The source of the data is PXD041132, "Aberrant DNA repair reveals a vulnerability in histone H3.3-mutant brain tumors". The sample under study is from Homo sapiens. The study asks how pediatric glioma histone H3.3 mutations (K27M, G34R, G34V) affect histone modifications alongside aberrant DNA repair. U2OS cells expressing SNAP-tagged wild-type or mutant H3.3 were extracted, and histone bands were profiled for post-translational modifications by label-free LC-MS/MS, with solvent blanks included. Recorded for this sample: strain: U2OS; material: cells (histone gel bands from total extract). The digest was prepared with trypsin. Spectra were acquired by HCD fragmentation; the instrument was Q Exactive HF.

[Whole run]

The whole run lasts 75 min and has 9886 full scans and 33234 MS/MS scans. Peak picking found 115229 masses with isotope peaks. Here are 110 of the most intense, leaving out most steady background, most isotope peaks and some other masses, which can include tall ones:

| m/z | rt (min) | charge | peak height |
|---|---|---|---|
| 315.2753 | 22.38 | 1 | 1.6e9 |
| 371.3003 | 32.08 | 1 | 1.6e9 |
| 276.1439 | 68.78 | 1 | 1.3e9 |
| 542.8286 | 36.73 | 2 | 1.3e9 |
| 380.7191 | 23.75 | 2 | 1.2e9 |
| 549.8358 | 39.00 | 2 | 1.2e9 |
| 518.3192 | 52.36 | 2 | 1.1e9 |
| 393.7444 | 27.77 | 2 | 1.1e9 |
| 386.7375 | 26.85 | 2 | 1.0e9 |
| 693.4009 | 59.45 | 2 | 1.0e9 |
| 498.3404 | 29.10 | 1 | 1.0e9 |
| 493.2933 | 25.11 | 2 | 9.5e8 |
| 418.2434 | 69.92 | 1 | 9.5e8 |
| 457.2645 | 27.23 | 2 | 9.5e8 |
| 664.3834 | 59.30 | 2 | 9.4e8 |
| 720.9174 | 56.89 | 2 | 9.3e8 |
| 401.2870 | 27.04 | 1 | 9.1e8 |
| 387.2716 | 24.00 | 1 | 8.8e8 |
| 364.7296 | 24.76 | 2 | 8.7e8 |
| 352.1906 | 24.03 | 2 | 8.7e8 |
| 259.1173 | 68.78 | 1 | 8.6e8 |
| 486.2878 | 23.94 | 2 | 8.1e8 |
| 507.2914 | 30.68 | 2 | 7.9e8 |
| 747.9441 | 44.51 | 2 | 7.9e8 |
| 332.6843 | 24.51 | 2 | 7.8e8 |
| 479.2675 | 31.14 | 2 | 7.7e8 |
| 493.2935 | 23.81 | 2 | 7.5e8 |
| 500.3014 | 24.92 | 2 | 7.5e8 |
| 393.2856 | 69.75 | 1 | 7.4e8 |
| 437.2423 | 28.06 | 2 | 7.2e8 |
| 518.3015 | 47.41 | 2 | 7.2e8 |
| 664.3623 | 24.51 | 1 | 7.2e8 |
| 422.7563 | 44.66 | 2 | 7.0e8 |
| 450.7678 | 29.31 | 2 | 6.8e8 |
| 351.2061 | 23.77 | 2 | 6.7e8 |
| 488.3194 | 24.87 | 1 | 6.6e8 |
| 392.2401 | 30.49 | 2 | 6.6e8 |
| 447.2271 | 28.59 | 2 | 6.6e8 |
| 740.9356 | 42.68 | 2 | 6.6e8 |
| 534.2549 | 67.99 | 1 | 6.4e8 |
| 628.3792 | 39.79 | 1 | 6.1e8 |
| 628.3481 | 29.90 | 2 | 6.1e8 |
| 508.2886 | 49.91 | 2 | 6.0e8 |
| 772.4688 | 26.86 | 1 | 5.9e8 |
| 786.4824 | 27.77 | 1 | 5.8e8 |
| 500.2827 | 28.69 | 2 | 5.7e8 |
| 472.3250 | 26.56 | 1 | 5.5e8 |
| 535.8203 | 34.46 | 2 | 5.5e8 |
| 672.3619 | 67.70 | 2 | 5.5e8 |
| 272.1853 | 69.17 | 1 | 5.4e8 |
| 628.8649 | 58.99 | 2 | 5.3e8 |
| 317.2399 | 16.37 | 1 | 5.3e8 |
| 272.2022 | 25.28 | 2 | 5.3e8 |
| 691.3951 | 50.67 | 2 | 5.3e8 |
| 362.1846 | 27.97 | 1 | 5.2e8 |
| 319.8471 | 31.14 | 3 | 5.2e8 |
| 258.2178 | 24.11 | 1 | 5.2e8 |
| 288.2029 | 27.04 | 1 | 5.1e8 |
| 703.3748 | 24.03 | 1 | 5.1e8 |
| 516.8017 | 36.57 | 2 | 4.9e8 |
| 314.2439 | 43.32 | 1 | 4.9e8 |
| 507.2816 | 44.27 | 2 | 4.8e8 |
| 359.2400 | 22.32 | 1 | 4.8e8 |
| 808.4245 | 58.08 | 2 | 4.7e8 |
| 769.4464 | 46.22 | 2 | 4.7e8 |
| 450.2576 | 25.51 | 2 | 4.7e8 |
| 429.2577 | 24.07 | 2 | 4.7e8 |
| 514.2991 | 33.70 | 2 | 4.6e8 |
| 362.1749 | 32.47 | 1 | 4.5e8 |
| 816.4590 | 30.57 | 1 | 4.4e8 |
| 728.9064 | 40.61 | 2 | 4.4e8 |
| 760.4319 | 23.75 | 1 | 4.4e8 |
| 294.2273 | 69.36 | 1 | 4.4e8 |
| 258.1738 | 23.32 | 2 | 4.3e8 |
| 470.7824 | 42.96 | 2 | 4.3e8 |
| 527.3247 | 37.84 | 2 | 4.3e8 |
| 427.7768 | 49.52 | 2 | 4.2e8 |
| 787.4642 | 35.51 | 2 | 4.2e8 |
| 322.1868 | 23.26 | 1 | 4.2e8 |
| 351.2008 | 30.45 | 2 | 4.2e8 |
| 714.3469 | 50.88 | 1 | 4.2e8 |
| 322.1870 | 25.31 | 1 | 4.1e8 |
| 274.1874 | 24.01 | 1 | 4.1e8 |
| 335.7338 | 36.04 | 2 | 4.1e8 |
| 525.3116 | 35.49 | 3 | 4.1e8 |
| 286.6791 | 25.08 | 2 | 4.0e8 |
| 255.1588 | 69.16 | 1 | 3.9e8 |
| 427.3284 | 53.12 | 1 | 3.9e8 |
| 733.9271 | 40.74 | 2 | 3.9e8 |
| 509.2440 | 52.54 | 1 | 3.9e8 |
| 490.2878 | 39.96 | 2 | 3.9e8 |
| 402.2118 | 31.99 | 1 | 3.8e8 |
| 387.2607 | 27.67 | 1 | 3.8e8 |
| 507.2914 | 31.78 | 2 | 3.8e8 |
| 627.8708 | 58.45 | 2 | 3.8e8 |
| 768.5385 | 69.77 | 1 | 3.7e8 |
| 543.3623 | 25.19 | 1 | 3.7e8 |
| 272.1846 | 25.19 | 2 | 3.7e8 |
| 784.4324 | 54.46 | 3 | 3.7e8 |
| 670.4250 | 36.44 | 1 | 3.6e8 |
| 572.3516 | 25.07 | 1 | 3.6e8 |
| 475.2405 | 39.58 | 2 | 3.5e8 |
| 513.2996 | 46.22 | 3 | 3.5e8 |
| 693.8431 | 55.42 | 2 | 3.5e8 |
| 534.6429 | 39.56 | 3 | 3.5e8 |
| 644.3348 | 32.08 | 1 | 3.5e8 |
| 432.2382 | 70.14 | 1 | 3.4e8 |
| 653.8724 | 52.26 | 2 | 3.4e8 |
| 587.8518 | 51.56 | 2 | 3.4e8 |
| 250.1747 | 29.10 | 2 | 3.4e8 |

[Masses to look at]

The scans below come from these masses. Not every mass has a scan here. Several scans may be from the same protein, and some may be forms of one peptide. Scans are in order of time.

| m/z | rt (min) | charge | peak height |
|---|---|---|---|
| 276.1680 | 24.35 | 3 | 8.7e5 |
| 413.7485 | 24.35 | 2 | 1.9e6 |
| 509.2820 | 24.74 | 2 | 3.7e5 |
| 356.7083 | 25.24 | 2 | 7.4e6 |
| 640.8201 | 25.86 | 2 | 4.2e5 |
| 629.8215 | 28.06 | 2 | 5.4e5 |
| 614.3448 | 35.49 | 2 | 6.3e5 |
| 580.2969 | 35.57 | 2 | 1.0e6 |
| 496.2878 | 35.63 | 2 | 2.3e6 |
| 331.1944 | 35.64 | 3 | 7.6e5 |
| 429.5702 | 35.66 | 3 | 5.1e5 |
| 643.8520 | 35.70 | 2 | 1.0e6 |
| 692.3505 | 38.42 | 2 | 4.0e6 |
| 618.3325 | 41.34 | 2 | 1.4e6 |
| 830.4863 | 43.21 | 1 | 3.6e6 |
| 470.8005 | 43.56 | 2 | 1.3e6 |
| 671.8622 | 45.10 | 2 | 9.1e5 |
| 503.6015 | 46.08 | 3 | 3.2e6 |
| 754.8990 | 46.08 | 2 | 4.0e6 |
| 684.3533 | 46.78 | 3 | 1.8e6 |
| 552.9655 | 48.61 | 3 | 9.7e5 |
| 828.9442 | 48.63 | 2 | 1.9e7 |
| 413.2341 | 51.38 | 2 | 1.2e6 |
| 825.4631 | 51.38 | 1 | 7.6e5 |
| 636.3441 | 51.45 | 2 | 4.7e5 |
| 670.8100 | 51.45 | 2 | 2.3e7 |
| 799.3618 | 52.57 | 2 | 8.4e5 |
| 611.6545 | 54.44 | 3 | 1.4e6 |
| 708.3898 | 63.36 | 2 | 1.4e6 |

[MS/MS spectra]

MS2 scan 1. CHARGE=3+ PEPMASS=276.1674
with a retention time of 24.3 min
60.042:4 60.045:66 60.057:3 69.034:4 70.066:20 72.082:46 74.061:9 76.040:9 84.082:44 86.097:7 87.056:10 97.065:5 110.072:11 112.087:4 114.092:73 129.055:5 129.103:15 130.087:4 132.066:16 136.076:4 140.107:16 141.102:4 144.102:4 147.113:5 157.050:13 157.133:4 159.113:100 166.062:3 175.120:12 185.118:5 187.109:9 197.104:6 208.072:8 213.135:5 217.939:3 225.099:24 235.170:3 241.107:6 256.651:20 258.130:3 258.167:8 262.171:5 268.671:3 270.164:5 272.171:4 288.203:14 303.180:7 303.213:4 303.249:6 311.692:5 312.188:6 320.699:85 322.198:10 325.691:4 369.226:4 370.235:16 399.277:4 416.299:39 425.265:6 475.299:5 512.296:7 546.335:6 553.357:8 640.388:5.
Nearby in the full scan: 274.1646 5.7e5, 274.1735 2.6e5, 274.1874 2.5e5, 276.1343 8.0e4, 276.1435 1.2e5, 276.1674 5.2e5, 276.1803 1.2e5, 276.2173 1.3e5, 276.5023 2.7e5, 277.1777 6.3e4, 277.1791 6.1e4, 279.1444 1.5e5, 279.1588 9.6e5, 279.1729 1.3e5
Peptide: SVSHLRK, probability 0.99
From: Annexin A5 (ANXA5, P08758)
Fragment annotation: 147.11: y1, 74.06: y1^2, 303.21: y2, 416.30: y3, 553.36: y4, 640.39: y5, 320.70: y5^2, 370.24: y6^2, 187.11: b2, 129.10: y1-H2O, 130.09: y1-NH3, 399.28: y3-NH3, 268.67: y4-NH3^2, 311.69: y5-H2O^2, 312.19: y5-NH3^2, 60.05: a1, 159.11: a2, 270.16: p-H2O^3, 197.10: internal SH-CO, 225.10: internal SH, 72.08: imm. V, 84.08: imm. K-NH3, 86.10: imm. L/I, 110.07: imm. H, 112.09: imm. R-NH3

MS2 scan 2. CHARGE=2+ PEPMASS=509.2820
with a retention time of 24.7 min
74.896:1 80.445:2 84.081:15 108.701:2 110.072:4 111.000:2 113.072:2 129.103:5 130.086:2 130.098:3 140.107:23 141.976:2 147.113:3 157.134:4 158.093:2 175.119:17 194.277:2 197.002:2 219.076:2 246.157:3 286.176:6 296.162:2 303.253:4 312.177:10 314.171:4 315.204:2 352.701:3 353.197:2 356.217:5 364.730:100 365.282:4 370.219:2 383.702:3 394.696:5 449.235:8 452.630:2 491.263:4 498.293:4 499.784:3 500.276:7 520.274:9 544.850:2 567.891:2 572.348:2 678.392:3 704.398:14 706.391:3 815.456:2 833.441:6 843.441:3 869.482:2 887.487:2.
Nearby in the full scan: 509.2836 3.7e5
Peptide: K(prop)EK(prop)AHHR, probability 0.55; alternatively (prop)-KEK(prop)AHHR, probability 0.35
Same sequence; the site is what is uncertain.
From: Cyclin-dependent kinase 11B (CDK11B, P21127)
Fragment annotation, taking the likeliest candidate: 175.12: y1, 312.18: y2, 449.24: y3, 520.27: y4, 704.40: y5, 352.70: y5^2, 833.44: y6, 314.17: b2, 498.29: b3, 706.39: b5, 843.44: b6, 158.09: y1-NH3, 296.16: b2-H2O, 157.13: a1, 286.18: a2, 678.39: a5, 815.46: a6, 500.28: p-H2O^2, 110.07: imm. H

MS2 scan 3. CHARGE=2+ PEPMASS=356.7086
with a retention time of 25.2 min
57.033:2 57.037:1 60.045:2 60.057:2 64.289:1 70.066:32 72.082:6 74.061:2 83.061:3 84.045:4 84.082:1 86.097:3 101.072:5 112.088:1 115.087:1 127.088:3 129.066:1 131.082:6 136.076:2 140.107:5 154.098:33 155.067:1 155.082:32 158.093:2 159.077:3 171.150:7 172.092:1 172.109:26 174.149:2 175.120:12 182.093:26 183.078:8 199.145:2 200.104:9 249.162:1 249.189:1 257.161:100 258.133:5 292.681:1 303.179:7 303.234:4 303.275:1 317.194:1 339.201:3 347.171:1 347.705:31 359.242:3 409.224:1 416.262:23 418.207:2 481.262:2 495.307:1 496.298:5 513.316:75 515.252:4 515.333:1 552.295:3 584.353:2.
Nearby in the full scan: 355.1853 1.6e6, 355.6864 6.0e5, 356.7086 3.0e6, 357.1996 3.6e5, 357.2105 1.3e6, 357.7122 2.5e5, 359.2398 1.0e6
Peptide: AGAPGK(prop)R, probability 0.55; alternatively AGAGPK(prop)R, probability 0.20
The order of two neighbouring residues is in doubt.
Fragment annotation, taking the likeliest candidate: 175.12: y1, 359.24: y2, 416.26: y3, 513.32: y4, 257.16: y4^2, 584.35: y5, 292.68: y5^2, 129.07: b2, 200.10: b3, 158.09: y1-NH3, 495.31: y4-H2O, 182.09: b3-H2O, 101.07: a2, 172.11: a3, 347.71: p-H2O^2, 127.09: internal PG-CO, 155.08: internal PG, 339.20: internal PGK(prop), 70.07: imm. P, 112.09: imm. R-NH3

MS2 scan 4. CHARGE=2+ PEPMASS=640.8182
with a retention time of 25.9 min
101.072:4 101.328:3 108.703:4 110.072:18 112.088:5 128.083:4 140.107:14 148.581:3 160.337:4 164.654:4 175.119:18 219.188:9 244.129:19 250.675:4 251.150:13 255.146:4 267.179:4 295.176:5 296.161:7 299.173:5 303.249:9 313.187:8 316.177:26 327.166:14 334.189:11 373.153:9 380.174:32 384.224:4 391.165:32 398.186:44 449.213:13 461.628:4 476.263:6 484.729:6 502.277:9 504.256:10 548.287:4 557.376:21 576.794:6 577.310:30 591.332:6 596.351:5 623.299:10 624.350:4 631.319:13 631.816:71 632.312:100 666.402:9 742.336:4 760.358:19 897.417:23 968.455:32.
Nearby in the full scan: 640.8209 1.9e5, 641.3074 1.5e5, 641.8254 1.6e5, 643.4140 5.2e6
Peptide: QK(prop)AHEEANAAR, probability 0.90
From: U4/U6 small nuclear ribonucleoprotein Prp3 (PRPF3, O43395)
Fragment annotation: 175.12: y1, 502.28: y5, 631.32: y6, 760.36: y7, 897.42: y8, 449.21: y8^2, 968.46: y9, 484.73: y9^2, 576.79: y10^2, 313.19: b2, 384.22: b3, 295.18: b2-H2O, 296.16: b2-NH3, 504.26: b4-NH3, 101.07: a1, 631.82: p-H2O^2, 632.31: p-NH3^2, 110.07: imm. H, 112.09: imm. R-NH3

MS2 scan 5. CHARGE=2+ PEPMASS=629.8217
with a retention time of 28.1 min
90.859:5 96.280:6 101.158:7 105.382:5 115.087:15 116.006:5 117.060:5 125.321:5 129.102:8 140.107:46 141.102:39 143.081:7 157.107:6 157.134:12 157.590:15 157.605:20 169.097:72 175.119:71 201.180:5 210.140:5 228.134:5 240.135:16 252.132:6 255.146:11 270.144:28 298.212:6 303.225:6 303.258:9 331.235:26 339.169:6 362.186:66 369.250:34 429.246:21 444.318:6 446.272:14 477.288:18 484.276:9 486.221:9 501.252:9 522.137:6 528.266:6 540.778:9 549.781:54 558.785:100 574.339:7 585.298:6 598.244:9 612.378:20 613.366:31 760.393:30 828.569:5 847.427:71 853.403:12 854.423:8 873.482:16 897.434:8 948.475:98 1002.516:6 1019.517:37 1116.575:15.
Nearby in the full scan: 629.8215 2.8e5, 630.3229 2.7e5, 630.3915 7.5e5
Peptide: AAPATSEGQSK(prop)R, probability 0.90
From: Cyclin-dependent kinase 10 (CDK10, Q15131)
Fragment annotation: 175.12: y1, 446.27: y3, 760.39: y6, 847.43: y7, 948.48: y8, 1019.52: y9, 558.79: y10^2, 143.08: b2, 240.14: b3, 157.11: y1-H2O, 429.25: y3-NH3, 501.25: y9-H2O^2, 549.78: y10-H2O^2, 585.30: y11-H2O^2, 115.09: a2, 141.10: internal AP-CO, 169.10: internal AP, 252.13: internal PAT-H2O, 270.14: internal PAT, 486.22: internal PATSE

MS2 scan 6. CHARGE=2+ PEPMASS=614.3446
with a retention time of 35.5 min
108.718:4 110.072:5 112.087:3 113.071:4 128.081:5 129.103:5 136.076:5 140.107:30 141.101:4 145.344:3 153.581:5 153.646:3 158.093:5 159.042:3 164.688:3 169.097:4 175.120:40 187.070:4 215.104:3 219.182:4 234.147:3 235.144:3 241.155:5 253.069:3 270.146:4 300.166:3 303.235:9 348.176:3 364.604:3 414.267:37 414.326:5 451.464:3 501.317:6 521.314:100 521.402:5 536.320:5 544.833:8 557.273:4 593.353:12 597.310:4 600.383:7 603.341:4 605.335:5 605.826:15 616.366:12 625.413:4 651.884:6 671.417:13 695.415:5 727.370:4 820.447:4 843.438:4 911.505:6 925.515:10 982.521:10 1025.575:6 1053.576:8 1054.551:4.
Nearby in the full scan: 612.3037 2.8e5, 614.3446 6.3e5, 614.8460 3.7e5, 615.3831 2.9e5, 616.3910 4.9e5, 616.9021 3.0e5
Peptide: ADVDRAVK(prop)AAR, probability 0.90
From: Aldehyde dehydrogenase X, mitochondrial (ALDH1B1, P30837)
Fragment annotation: 175.12: y1, 501.32: y4, 600.38: y5, 671.42: y6, 414.27: y7^2, 521.31: y9^2, 187.07: b2, 557.27: b5, 727.37: b7, 911.51: b8, 982.52: b9, 1053.58: b10, 158.09: y1-NH3, 300.17: y3-NH3, 925.52: y8-NH3, 1025.58: a10, 605.34: p-H2O^2, 605.83: p-NH3^2, 215.10: internal DV, 112.09: imm. R-NH3

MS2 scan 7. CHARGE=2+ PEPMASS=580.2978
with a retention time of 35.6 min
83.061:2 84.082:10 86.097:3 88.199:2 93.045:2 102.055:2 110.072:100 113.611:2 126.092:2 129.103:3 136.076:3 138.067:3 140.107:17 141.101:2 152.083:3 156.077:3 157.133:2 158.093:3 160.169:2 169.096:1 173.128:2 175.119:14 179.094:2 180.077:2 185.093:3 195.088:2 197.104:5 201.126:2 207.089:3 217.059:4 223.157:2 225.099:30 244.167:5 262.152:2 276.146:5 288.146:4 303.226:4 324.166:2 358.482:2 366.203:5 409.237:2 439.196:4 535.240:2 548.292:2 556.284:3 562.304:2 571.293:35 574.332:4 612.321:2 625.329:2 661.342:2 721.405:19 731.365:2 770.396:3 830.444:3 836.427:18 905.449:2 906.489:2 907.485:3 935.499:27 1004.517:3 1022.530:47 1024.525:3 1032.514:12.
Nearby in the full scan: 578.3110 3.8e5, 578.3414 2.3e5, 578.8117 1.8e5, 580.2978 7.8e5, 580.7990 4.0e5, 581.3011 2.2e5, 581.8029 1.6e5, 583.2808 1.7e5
Peptide: HSVDFK(prop)QSR, probability 0.90
From: Transcription factor ETV6 (ETV6, P41212)
Fragment annotation: 175.12: y1, 262.15: y2, 574.33: y4, 721.41: y5, 836.43: y6, 935.50: y7, 1022.53: y8, 225.10: b2, 324.17: b3, 439.20: b4, 770.40: b6, 158.09: y1-NH3, 1004.52: y8-H2O, 207.09: b2-H2O, 197.10: a2, 571.29: p-H2O^2, 110.07: imm. H

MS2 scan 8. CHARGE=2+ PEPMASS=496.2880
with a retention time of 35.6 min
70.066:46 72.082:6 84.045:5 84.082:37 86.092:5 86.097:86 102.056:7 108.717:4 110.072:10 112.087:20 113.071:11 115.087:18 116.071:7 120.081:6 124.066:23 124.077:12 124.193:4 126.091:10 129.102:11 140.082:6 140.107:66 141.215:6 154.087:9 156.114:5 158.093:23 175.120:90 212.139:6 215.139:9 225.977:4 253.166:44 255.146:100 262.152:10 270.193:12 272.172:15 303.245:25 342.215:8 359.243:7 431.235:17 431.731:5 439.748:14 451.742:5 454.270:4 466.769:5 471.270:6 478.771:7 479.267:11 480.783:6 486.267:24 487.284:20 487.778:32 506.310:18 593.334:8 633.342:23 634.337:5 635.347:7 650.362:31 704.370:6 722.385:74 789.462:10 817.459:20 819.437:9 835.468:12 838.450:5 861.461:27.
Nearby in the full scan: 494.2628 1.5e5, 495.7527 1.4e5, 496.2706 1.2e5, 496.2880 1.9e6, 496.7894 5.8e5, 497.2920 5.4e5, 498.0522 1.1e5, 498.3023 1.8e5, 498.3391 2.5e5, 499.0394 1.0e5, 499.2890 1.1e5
Peptide: IRSEFK(prop)R, probability 0.90
From: Annexin A2 (ANXA2, P07355) (or a close relative)
Fragment annotation: 175.12: y1, 359.24: y2, 506.31: y3, 635.35: y4, 722.39: y5, 439.75: y6^2, 270.19: b2, 486.27: b4, 633.34: b5, 817.46: b6, 158.09: y1-NH3, 342.22: y2-NH3, 704.37: y5-H2O, 861.46: y6-NH3, 431.24: y6-NH3^2, 253.17: b2-NH3, 789.46: a6, 487.28: p-H2O^2, 487.78: p-NH3^2, 84.05: imm. E-H2O, 86.10: imm. L/I, 102.06: imm. E, 112.09: imm. R-NH3, 120.08: imm. F

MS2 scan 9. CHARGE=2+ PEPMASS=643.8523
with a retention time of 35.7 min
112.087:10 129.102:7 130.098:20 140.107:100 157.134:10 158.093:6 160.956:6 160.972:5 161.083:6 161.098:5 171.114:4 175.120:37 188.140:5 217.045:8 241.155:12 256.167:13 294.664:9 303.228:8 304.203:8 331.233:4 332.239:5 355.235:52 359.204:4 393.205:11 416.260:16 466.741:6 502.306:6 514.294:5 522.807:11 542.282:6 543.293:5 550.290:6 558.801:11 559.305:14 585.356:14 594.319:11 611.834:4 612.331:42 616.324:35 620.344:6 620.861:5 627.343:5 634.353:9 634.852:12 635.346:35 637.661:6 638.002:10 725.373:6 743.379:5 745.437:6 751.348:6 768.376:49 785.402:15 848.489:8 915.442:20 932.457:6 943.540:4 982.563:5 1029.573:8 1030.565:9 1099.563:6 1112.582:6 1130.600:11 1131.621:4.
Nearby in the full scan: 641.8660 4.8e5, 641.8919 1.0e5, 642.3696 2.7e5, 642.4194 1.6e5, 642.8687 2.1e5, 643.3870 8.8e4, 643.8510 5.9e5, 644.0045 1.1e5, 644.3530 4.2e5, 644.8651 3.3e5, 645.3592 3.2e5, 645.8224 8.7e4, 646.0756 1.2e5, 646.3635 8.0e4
Peptide: VAK(prop)FPENRNR, probability 0.90
From: Tyrosine-protein phosphatase non-receptor type 2 (PTPN2, P17706)
Fragment annotation: 175.12: y1, 559.31: y4, 785.40: y6, 393.21: y6^2, 932.46: y7, 466.74: y7^2, 558.80: y8^2, 594.32: y9^2, 171.11: b2, 355.24: b3, 502.31: b4, 1112.58: b9, 158.09: y1-NH3, 542.28: y4-NH3, 768.38: y6-NH3, 915.44: y7-NH3, 1099.56: y8-NH3, 550.29: y8-NH3^2, 634.85: p-H2O^2, 635.35: p-NH3^2, 112.09: imm. R-NH3

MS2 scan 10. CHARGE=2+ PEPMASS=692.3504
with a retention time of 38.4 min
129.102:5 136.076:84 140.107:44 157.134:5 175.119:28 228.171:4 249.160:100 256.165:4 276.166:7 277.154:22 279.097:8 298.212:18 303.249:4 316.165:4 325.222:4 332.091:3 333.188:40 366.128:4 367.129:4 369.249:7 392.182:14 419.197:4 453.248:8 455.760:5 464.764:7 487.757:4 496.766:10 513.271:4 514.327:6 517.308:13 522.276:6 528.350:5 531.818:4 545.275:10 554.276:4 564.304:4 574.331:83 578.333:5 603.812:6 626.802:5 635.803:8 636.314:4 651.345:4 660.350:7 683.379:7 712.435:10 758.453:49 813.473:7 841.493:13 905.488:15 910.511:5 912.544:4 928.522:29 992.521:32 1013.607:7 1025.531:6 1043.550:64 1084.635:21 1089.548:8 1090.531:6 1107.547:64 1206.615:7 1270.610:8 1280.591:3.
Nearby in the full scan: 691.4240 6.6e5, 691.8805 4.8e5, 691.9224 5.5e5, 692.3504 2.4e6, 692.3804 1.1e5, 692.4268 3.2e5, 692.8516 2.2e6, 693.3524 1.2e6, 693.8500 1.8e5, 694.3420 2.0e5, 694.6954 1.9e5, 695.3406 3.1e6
Peptide: LYDSM(ox)K(prop)GK(prop)GTR, probability 0.90
From: Annexin A2 (ANXA2, P07355) (or a close relative)
Fragment annotation: 175.12: y1, 276.17: y2, 333.19: y3, 517.31: y4, 574.33: y5, 758.45: y6, 905.49: y7, 453.25: y7^2, 992.52: y8, 496.77: y8^2, 1107.55: y9, 554.28: y9^2, 1270.61: y10, 635.80: y10^2, 277.15: b2, 392.18: b3, 316.17: y3-NH3, 841.49: y7-CH4SO, 928.52: y8-CH4SO, 464.76: y8-CH4SO^2, 487.76: y8-H2O^2, 1043.55: y9-CH4SO, 522.28: y9-CH4SO^2, 545.28: y9-H2O^2, 1206.62: y10-CH4SO, 603.81: y10-CH4SO^2, 626.80: y10-H2O^2, 1090.53: b9-H2O, 249.16: a2, 660.35: p-CH4SO^2, 279.10: internal YD, 366.13: internal YDS, 419.20: internal SM(ox)K(prop), 136.08: imm. Y

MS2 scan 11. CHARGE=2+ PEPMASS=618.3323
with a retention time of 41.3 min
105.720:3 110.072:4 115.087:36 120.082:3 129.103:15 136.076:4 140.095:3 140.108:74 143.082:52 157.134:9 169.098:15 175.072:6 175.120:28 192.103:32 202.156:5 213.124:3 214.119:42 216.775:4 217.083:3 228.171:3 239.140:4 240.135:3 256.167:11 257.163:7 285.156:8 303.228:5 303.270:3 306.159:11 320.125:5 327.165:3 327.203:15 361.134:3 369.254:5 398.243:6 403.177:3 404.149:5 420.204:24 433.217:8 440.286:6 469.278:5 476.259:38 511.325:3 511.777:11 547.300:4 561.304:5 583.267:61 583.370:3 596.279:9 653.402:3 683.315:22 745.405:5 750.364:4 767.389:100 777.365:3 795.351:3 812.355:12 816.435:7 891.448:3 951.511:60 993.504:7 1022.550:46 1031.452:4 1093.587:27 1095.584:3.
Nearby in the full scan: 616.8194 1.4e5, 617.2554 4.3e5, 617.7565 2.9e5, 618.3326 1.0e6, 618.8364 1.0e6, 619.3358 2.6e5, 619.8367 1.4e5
Peptide: AAAAK(prop)K(prop)YNMR, probability 0.90
From: NADH dehydrogenase [ubiquinone] 1 beta subcomplex subunit 8, mitochondrial (NDUFB8, O95169)
Fragment annotation: 175.12: y1, 306.16: y2, 420.20: y3, 583.27: y4, 767.39: y5, 951.51: y6, 476.26: y6^2, 1022.55: y7, 511.78: y7^2, 1093.59: y8, 547.30: y8^2, 143.08: b2, 214.12: b3, 285.16: b4, 469.28: b5, 653.40: b6, 327.20: b6^2, 403.18: y3-NH3, 750.36: y5-NH3, 115.09: a2, 257.16: a4, 228.17: internal AK(prop)-CO, 256.17: internal AK(prop), 369.25: internal K(prop)K(prop), 398.24: internal AAAK(prop), 440.29: internal AK(prop)K(prop), 511.33: internal AAK(prop)K(prop), 136.08: imm. Y

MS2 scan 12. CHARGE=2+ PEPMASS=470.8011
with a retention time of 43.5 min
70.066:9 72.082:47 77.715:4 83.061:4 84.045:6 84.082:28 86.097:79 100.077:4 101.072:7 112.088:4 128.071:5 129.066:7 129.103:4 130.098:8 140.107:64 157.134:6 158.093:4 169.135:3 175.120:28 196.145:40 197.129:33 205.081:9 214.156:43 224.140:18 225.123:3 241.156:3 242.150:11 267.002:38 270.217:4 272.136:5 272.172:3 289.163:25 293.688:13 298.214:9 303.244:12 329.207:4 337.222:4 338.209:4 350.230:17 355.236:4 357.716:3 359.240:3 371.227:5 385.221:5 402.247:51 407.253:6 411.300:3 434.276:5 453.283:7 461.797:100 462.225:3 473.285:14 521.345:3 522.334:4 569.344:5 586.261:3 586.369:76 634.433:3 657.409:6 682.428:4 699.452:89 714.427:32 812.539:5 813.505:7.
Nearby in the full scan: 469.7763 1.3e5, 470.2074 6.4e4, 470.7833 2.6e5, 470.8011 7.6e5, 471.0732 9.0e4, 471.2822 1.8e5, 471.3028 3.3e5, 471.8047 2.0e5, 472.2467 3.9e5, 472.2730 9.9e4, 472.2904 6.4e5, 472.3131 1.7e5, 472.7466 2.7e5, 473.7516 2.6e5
Peptide: QIIK(prop)LNR, probability 0.90
From: Mitochondrial fission factor (MFF, Q9GZY8)
Fragment annotation: 175.12: y1, 289.16: y2, 402.25: y3, 586.37: y4, 293.69: y4^2, 699.45: y5, 350.23: y5^2, 812.54: y6, 242.15: b2, 355.24: b3, 158.09: y1-NH3, 272.14: y2-NH3, 385.22: y3-NH3, 569.34: y4-NH3, 682.43: y5-NH3, 224.14: b2-H2O, 225.12: b2-NH3, 337.22: b3-H2O, 338.21: b3-NH3, 521.35: b4-H2O, 522.33: b4-NH3, 634.43: b5-H2O, 101.07: a1, 214.16: a2, 461.80: p-H2O^2, 270.22: internal IK(prop)-CO, 298.21: internal IK(prop), 411.30: internal IIK(prop), 84.05: imm. Q-NH3, 86.10: imm. L/I, 112.09: imm. R-NH3

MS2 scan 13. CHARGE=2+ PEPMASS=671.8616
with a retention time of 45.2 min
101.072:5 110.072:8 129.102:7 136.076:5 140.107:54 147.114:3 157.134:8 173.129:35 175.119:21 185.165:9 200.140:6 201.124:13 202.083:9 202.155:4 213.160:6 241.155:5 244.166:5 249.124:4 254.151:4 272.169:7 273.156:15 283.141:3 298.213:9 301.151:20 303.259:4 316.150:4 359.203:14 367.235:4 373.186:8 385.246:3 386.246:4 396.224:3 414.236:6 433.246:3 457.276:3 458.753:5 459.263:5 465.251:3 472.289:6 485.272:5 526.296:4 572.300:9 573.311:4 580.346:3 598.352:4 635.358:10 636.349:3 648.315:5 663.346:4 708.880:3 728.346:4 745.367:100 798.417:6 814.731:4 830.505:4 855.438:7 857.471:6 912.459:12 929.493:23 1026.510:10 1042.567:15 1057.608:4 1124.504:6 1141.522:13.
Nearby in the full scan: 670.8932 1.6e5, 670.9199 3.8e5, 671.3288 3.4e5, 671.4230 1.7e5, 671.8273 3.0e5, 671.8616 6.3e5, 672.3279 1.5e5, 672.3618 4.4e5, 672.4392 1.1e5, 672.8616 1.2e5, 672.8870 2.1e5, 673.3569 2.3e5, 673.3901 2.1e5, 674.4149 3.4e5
Peptide: SGGVIK(prop)PPAMSSR, probability 0.90
From: Dimethyladenosine transferase 2, mitochondrial (TFB2M, Q9H5Q4)
Fragment annotation: 175.12: y1, 648.32: y6, 745.37: y7, 373.19: y7^2, 929.49: y8, 465.25: y8^2, 1042.57: y9, 202.08: b3, 301.15: b4, 414.24: b5, 598.35: b6, 316.15: y6-NH3^2, 728.35: y7-NH3, 912.46: y8-NH3, 283.14: b4-H2O, 396.22: b5-H2O, 580.35: b6-H2O, 273.16: a4, 663.35: p-NH3^2, 185.17: internal VI-CO, 213.16: internal VI, 298.21: internal IK(prop)

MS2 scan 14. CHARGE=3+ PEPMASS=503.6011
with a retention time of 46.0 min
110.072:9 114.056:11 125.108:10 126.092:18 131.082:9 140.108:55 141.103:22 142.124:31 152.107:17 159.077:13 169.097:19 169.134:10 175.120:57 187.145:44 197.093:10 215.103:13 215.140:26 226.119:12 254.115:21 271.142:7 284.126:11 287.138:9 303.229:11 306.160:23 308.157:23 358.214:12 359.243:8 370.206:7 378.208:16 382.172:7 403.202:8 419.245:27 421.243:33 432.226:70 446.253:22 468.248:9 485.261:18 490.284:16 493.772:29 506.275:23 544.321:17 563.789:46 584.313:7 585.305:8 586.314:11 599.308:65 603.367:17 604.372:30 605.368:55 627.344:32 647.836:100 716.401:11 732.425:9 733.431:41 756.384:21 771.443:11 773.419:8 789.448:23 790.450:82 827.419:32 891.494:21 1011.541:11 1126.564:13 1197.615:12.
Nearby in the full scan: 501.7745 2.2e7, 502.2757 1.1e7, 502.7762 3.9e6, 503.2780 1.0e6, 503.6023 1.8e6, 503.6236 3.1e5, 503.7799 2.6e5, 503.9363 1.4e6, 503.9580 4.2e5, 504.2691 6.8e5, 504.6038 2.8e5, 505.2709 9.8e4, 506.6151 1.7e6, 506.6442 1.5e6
Peptide: LTPADK(prop)AEHMK(prop)R, probability 0.90
From: Lipid droplet-regulating VLDL assembly factor AUP1 (AUP1, Q9Y679)
Fragment annotation: 175.12: y1, 359.24: y2, 490.28: y3, 627.34: y4, 756.38: y5, 827.42: y6, 1011.54: y7, 506.28: y7^2, 1126.56: y8, 563.79: y8^2, 1197.62: y9, 599.31: y9^2, 647.84: y10^2, 432.23: y10^3, 215.14: b2, 187.15: a2, 284.13: internal PAD, 468.25: internal PADK(prop), 110.07: imm. H

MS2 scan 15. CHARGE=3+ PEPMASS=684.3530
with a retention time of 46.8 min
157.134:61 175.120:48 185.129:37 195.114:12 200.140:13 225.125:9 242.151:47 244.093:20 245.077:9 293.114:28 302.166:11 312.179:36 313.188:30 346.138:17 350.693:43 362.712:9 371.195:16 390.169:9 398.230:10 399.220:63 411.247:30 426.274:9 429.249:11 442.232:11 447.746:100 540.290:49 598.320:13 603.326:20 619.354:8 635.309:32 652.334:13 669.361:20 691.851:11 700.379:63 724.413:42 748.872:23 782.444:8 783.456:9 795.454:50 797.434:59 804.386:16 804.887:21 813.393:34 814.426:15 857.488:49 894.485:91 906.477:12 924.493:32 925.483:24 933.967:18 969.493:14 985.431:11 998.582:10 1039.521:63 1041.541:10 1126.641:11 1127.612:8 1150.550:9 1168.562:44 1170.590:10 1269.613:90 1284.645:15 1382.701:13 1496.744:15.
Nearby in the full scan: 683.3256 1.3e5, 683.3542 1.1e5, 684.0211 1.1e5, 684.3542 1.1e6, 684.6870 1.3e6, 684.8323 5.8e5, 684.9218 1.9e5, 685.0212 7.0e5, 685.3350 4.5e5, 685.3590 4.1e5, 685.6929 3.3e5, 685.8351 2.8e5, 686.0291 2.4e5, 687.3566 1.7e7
Peptide: LAGK(prop)ENITEDEAK(prop)EVHR, probability 0.90
From: BRO1 domain-containing protein BROX (BROX, Q5VW32)
Fragment annotation: 175.12: y1, 312.18: y2, 411.25: y3, 540.29: y4, 724.41: y5, 362.71: y5^2, 795.45: y6, 398.23: y6^2, 924.49: y7, 1039.52: y8, 1168.56: y9, 1269.61: y10, 635.31: y10^2, 1382.70: y11, 691.85: y11^2, 1496.74: y12, 748.87: y12^2, 813.39: y13^2, 933.97: y15^2, 969.49: y16^2, 185.13: b2, 242.15: b3, 426.27: b4, 669.36: b6, 782.44: b7, 906.48: y7-H2O, 1150.55: y9-H2O, 804.39: y13-H2O^2, 804.89: y13-NH3^2, 652.33: b6-NH3, 157.13: a2, 244.09: internal EN, 245.08: internal ED, 313.19: internal AGK(prop), 371.20: internal GK(prop)E, 442.23: internal AGK(prop)E

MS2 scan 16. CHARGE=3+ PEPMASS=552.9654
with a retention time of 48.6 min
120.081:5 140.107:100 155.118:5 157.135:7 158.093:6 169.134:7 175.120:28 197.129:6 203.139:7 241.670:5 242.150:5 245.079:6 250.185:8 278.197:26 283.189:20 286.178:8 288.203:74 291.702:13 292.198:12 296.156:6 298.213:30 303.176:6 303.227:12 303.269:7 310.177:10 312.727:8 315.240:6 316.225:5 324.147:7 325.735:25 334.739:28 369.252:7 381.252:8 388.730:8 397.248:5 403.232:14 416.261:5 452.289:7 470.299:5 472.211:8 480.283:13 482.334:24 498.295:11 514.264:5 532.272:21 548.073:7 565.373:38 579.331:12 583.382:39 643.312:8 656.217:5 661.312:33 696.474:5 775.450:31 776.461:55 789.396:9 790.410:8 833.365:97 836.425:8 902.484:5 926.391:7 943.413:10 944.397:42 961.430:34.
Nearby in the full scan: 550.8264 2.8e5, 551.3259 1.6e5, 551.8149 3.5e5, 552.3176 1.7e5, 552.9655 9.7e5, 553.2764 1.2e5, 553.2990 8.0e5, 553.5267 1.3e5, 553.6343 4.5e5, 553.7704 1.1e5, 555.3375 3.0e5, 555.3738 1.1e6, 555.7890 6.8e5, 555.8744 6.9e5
Peptide: IK(prop)K(prop)TIQGDEEDLR, probability 0.85
From: Alpha-soluble NSF attachment protein (NAPA, P54920)
Fragment annotation: 175.12: y1, 288.20: y2, 403.23: y3, 532.27: y4, 661.31: y5, 833.37: y7, 961.43: y8, 298.21: b2, 482.33: b3, 241.67: b3^2, 583.38: b4, 292.20: b4^2, 696.47: b5, 158.09: y1-NH3, 514.26: y4-H2O, 643.31: y5-H2O, 943.41: y8-H2O, 944.40: y8-NH3, 472.21: y8-H2O^2, 565.37: b4-H2O, 283.19: b4-H2O^2, 242.15: internal IQ, 245.08: internal DE, 286.18: internal K(prop)T, 369.25: internal K(prop)K(prop), 452.29: internal K(prop)K(prop)T-H2O, 470.30: internal K(prop)K(prop)T

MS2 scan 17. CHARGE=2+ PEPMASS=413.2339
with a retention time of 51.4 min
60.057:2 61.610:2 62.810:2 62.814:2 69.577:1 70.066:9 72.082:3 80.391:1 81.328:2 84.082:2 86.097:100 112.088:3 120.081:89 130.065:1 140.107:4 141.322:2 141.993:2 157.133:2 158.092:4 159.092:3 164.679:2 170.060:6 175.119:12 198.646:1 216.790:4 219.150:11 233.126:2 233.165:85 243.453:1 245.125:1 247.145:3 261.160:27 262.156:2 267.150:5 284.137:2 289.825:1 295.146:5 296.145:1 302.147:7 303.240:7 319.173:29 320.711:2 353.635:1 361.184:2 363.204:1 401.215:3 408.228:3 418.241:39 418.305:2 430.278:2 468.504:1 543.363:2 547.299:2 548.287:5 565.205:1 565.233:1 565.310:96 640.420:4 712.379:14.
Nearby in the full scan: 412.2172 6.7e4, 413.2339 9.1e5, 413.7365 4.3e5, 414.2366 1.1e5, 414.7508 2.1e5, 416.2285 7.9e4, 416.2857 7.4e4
Peptide: LFFVGSR, probability 0.99
From: Large neutral amino acids transporter small subunit 1 (SLC7A5, Q01650) (or a close relative)
Fragment annotation: 175.12: y1, 319.17: y3, 418.24: y4, 565.31: y5, 712.38: y6, 261.16: b2, 408.23: b3, 158.09: y1-NH3, 245.13: y2-NH3, 302.15: y3-NH3, 401.22: y4-NH3, 547.30: y5-H2O, 548.29: y5-NH3, 233.17: a2, 219.15: internal FV-CO, 247.15: internal FV, 267.15: internal FF-CO, 295.15: internal FF, 72.08: imm. V, 86.10: imm. L/I, 112.09: imm. R-NH3, 120.08: imm. F

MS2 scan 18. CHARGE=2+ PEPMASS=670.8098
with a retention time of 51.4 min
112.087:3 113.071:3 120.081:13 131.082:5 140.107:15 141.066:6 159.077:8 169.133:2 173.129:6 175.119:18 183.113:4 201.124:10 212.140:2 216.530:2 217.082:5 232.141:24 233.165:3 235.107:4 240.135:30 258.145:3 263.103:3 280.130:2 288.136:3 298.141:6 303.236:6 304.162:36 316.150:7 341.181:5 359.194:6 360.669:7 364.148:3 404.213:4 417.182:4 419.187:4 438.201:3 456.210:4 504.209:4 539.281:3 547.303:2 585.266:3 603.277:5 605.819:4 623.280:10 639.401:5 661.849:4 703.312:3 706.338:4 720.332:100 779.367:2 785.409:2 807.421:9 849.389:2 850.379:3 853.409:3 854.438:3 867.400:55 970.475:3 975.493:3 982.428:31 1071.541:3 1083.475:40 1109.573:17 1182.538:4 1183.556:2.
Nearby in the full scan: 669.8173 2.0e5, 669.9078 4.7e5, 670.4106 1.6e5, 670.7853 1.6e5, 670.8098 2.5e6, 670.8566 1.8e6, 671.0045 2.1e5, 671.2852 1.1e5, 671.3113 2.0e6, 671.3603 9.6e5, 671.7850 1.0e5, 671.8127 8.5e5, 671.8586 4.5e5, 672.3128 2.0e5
Peptide: GTVTDFPGFDER, probability 0.99
From: Annexin A5 (ANXA5, P08758)
Fragment annotation: 175.12: y1, 304.16: y2, 419.19: y3, 623.28: y5, 720.33: y6, 360.67: y6^2, 867.40: y7, 982.43: y8, 1083.48: y9, 1182.54: y10, 159.08: b2, 258.15: b3, 359.19: b4, 849.39: y7-H2O, 850.38: y7-NH3, 141.07: b2-H2O, 240.14: b3-H2O, 341.18: b4-H2O, 456.21: b5-H2O, 603.28: b6-H2O, 131.08: a2, 173.13: internal TV-CO, 183.11: internal TV-H2O, 201.12: internal TV, 217.08: internal TD, 235.11: internal DF-CO, 263.10: internal DF, 298.14: internal VTD-H2O, 316.15: internal VTD, 364.15: internal TDF, 112.09: imm. R-NH3, 120.08: imm. F

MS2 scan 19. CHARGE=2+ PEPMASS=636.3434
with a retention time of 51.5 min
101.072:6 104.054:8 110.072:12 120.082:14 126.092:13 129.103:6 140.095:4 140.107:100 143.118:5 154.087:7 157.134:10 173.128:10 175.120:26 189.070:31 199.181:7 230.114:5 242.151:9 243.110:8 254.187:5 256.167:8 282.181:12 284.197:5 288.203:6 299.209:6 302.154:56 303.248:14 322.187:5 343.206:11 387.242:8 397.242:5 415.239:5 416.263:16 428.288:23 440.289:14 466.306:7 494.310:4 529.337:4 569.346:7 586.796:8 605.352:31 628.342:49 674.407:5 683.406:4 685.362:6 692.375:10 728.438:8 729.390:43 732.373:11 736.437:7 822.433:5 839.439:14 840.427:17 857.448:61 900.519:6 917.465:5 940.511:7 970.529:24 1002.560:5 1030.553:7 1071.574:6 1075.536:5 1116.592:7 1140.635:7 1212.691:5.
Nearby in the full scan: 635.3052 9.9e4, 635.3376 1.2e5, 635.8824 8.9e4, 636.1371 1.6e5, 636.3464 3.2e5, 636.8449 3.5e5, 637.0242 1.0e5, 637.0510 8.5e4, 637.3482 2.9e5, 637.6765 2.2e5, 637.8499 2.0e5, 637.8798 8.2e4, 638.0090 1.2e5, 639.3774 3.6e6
Peptide: MGLIQTPDQLR, probability 0.99
From: Tyrosine-protein phosphatase non-receptor type 2 (PTPN2, P17706)
Fragment annotation: 175.12: y1, 288.20: y2, 416.26: y3, 628.34: y5, 729.39: y6, 857.45: y7, 970.53: y8, 1140.64: y10, 189.07: b2, 302.15: b3, 415.24: b4, 839.44: y7-H2O, 840.43: y7-NH3, 387.24: a4, 230.11: internal QT, 242.15: internal IQ, 284.20: internal GLI, 101.07: imm. Q, 104.05: imm. M

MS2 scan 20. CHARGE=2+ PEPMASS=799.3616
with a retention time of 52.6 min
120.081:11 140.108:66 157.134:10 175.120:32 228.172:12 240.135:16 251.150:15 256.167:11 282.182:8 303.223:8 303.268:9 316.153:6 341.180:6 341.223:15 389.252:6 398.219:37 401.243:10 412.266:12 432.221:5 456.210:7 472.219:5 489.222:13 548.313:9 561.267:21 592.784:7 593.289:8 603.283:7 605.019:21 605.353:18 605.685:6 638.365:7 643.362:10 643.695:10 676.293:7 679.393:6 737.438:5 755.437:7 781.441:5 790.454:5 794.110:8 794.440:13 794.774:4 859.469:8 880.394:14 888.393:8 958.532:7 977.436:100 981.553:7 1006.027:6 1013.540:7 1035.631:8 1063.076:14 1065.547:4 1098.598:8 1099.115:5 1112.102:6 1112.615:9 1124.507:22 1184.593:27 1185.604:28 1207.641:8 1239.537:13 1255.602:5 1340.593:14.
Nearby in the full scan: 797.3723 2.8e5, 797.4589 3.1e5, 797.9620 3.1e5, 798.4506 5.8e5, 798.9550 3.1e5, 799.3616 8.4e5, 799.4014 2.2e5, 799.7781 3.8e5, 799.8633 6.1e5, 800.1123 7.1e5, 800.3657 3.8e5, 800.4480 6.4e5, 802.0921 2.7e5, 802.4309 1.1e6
Compared with scan 18, the neutral mass is about 257.10 Da heavier. Moved by the same mass: scan 18's y1 to 432.22 (y4 here), y2 to 561.27 (y5 here), y3 to 676.29 (y6 here), y5 to 880.39 (y8 here), y6 to 977.44 (y9 here).
Peptide: GTVTDFPGFDERADA, probability 0.99
From: Annexin A5 (ANXA5, P08758)
Fragment annotation: 432.22: y4, 561.27: y5, 676.29: y6, 880.39: y8, 977.44: y9, 489.22: y9^2, 1124.51: y10, 1239.54: y11, 1340.59: y12, 240.14: b3-H2O, 341.18: b4-H2O, 456.21: b5-H2O, 603.28: b6-H2O, 316.15: internal VTD, 472.22: internal DERA, 120.08: imm. F

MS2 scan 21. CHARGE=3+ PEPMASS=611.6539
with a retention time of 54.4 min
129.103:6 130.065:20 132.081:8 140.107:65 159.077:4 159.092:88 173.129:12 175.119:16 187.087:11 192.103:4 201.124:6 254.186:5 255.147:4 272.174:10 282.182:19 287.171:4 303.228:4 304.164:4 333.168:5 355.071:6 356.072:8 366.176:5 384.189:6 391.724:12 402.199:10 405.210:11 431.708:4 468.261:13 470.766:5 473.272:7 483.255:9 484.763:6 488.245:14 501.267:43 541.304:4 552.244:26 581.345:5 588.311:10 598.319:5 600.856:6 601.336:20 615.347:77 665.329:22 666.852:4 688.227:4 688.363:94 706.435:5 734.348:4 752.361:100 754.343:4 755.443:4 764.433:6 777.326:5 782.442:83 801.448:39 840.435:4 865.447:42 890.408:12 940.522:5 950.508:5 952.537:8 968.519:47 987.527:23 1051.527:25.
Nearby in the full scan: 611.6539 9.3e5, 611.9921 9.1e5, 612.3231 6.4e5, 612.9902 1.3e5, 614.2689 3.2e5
Peptide: KGTDVPK(prop)WISIM(ox)TER, probability 0.90
From: Annexin A2 (ANXA2, P07355) (or a close relative)
Fragment annotation: 175.12: y1, 304.16: y2, 405.21: y3, 552.24: y4, 665.33: y5, 333.17: y5^2, 752.36: y6, 865.45: y7, 1051.53: y8, 666.85: y10^2, 287.17: b3, 402.20: b4, 501.27: b5, 598.32: b6, 782.44: b7, 391.72: b7^2, 968.52: b8, 484.76: b8^2, 541.30: b9^2, 488.25: y4-CH4SO, 688.36: y6-CH4SO, 734.35: y6-H2O, 801.45: y7-CH4SO, 987.53: y8-CH4SO, 384.19: b4-H2O, 483.26: b5-H2O, 764.43: b7-H2O, 950.51: b8-H2O, 473.27: a5, 940.52: a8, 159.08: internal GT, 173.13: internal IS-CO, 201.12: internal IS, 254.19: internal PK(prop)-CO, 282.18: internal PK(prop), 468.26: internal PK(prop)W, 581.35: internal PK(prop)WI, 159.09: imm. W

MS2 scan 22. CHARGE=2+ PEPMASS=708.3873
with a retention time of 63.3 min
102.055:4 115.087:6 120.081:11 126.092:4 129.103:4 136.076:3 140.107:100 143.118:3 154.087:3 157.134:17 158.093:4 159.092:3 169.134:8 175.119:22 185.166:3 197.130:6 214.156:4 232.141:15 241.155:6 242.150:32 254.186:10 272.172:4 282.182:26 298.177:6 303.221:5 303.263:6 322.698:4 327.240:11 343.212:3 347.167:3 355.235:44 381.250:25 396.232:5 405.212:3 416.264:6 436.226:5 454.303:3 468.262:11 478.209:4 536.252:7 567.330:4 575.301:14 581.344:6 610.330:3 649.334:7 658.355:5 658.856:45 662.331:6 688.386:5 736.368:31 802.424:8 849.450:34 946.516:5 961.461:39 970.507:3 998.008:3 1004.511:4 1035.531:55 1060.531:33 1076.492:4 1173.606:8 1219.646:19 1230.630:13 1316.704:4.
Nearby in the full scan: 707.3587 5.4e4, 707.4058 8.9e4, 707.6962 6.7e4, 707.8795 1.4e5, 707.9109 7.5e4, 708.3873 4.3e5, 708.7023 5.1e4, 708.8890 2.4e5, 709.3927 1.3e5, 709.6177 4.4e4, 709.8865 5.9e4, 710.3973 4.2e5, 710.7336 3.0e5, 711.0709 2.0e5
Peptide: VPK(prop)WISIMTER, probability 0.90
From: Annexin A2 (ANXA2, P07355) (or a close relative)
Fragment annotation: 175.12: y1, 405.21: y3, 536.25: y4, 649.33: y5, 736.37: y6, 849.45: y7, 1035.53: y8, 1219.65: y9, 610.33: y9^2, 1316.70: y10, 658.86: y10^2, 197.13: b2, 381.25: b3, 567.33: b4, 158.09: y1-NH3, 169.13: a2, 468.26: internal PK(prop)W, 581.34: internal PK(prop)WI, 102.06: imm. E, 159.09: imm. W

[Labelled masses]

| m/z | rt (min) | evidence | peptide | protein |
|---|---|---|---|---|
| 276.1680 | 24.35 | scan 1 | SVSHLRK | ANXA5 |
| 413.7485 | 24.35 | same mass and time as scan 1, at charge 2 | SVSHLRK | ANXA5 |
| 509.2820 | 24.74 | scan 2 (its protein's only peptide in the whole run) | K(prop)EK(prop)AHHR (site uncertain) | CDK11B (rests on one peptide) |
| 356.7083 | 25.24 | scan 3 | AGAPGK(prop)R (uncertain) | - |
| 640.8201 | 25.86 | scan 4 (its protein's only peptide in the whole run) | QK(prop)AHEEANAAR | PRPF3 (rests on one peptide) |
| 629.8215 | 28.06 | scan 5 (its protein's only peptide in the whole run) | AAPATSEGQSK(prop)R | CDK10 (rests on one peptide) |
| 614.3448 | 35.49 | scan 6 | ADVDRAVK(prop)AAR | ALDH1B1 |
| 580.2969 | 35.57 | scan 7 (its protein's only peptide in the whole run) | HSVDFK(prop)QSR | ETV6 (rests on one peptide) |
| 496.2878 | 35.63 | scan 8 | IRSEFK(prop)R | ANXA2 (or a close relative) |
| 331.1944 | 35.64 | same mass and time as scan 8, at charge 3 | IRSEFK(prop)R | ANXA2 (or a close relative) |
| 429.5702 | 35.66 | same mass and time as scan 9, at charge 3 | VAK(prop)FPENRNR | PTPN2 |
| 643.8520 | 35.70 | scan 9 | VAK(prop)FPENRNR | PTPN2 |
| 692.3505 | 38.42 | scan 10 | LYDSM(ox)K(prop)GK(prop)GTR | ANXA2 (or a close relative) |
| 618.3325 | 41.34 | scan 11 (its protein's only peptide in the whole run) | AAAAK(prop)K(prop)YNMR | NDUFB8 (rests on one peptide) |
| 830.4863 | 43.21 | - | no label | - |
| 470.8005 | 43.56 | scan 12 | QIIK(prop)LNR | MFF |
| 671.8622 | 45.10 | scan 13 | SGGVIK(prop)PPAMSSR | TFB2M |
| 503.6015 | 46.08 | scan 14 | LTPADK(prop)AEHMK(prop)R | AUP1 |
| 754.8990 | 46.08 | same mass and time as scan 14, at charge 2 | LTPADK(prop)AEHMK(prop)R | AUP1 |
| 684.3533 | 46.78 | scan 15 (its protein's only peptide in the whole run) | LAGK(prop)ENITEDEAK(prop)EVHR | BROX (rests on one peptide) |
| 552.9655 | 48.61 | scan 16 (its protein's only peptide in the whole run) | IK(prop)K(prop)TIQGDEEDLR | NAPA (rests on one peptide) |
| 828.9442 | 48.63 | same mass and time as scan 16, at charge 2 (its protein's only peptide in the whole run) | IK(prop)K(prop)TIQGDEEDLR | NAPA (rests on one peptide) |
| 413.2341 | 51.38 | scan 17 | LFFVGSR | SLC7A5 (or a close relative) |
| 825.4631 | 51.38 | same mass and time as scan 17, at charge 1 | LFFVGSR | SLC7A5 (or a close relative) |
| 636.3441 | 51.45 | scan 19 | MGLIQTPDQLR | PTPN2 |
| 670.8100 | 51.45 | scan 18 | GTVTDFPGFDER | ANXA5 |
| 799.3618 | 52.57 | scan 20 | GTVTDFPGFDERADA | ANXA5 |
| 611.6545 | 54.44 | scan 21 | KGTDVPK(prop)WISIM(ox)TER | ANXA2 (or a close relative) |
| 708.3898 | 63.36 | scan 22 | VPK(prop)WISIMTER | ANXA2 (or a close relative) |

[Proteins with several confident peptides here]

- Scans 1, 18 and 20: 3 peptides of Annexin A5 (ANXA5, P08758). These scans cover residues 7-21 and 202-208 of its 320 residues.
- Scans 8, 10, 21 and 22: 4 peptides of Annexin A2 (ANXA2, P07355). These scans cover residues 206-220, 274-284 and 303-309 of its 339 residues. Each could also come from a close relative.
- Scans 9 and 19: 2 peptides of Tyrosine-protein phosphatase non-receptor type 2 (PTPN2, P17706). These scans cover residues 36-45 and 256-266 of its 415 residues.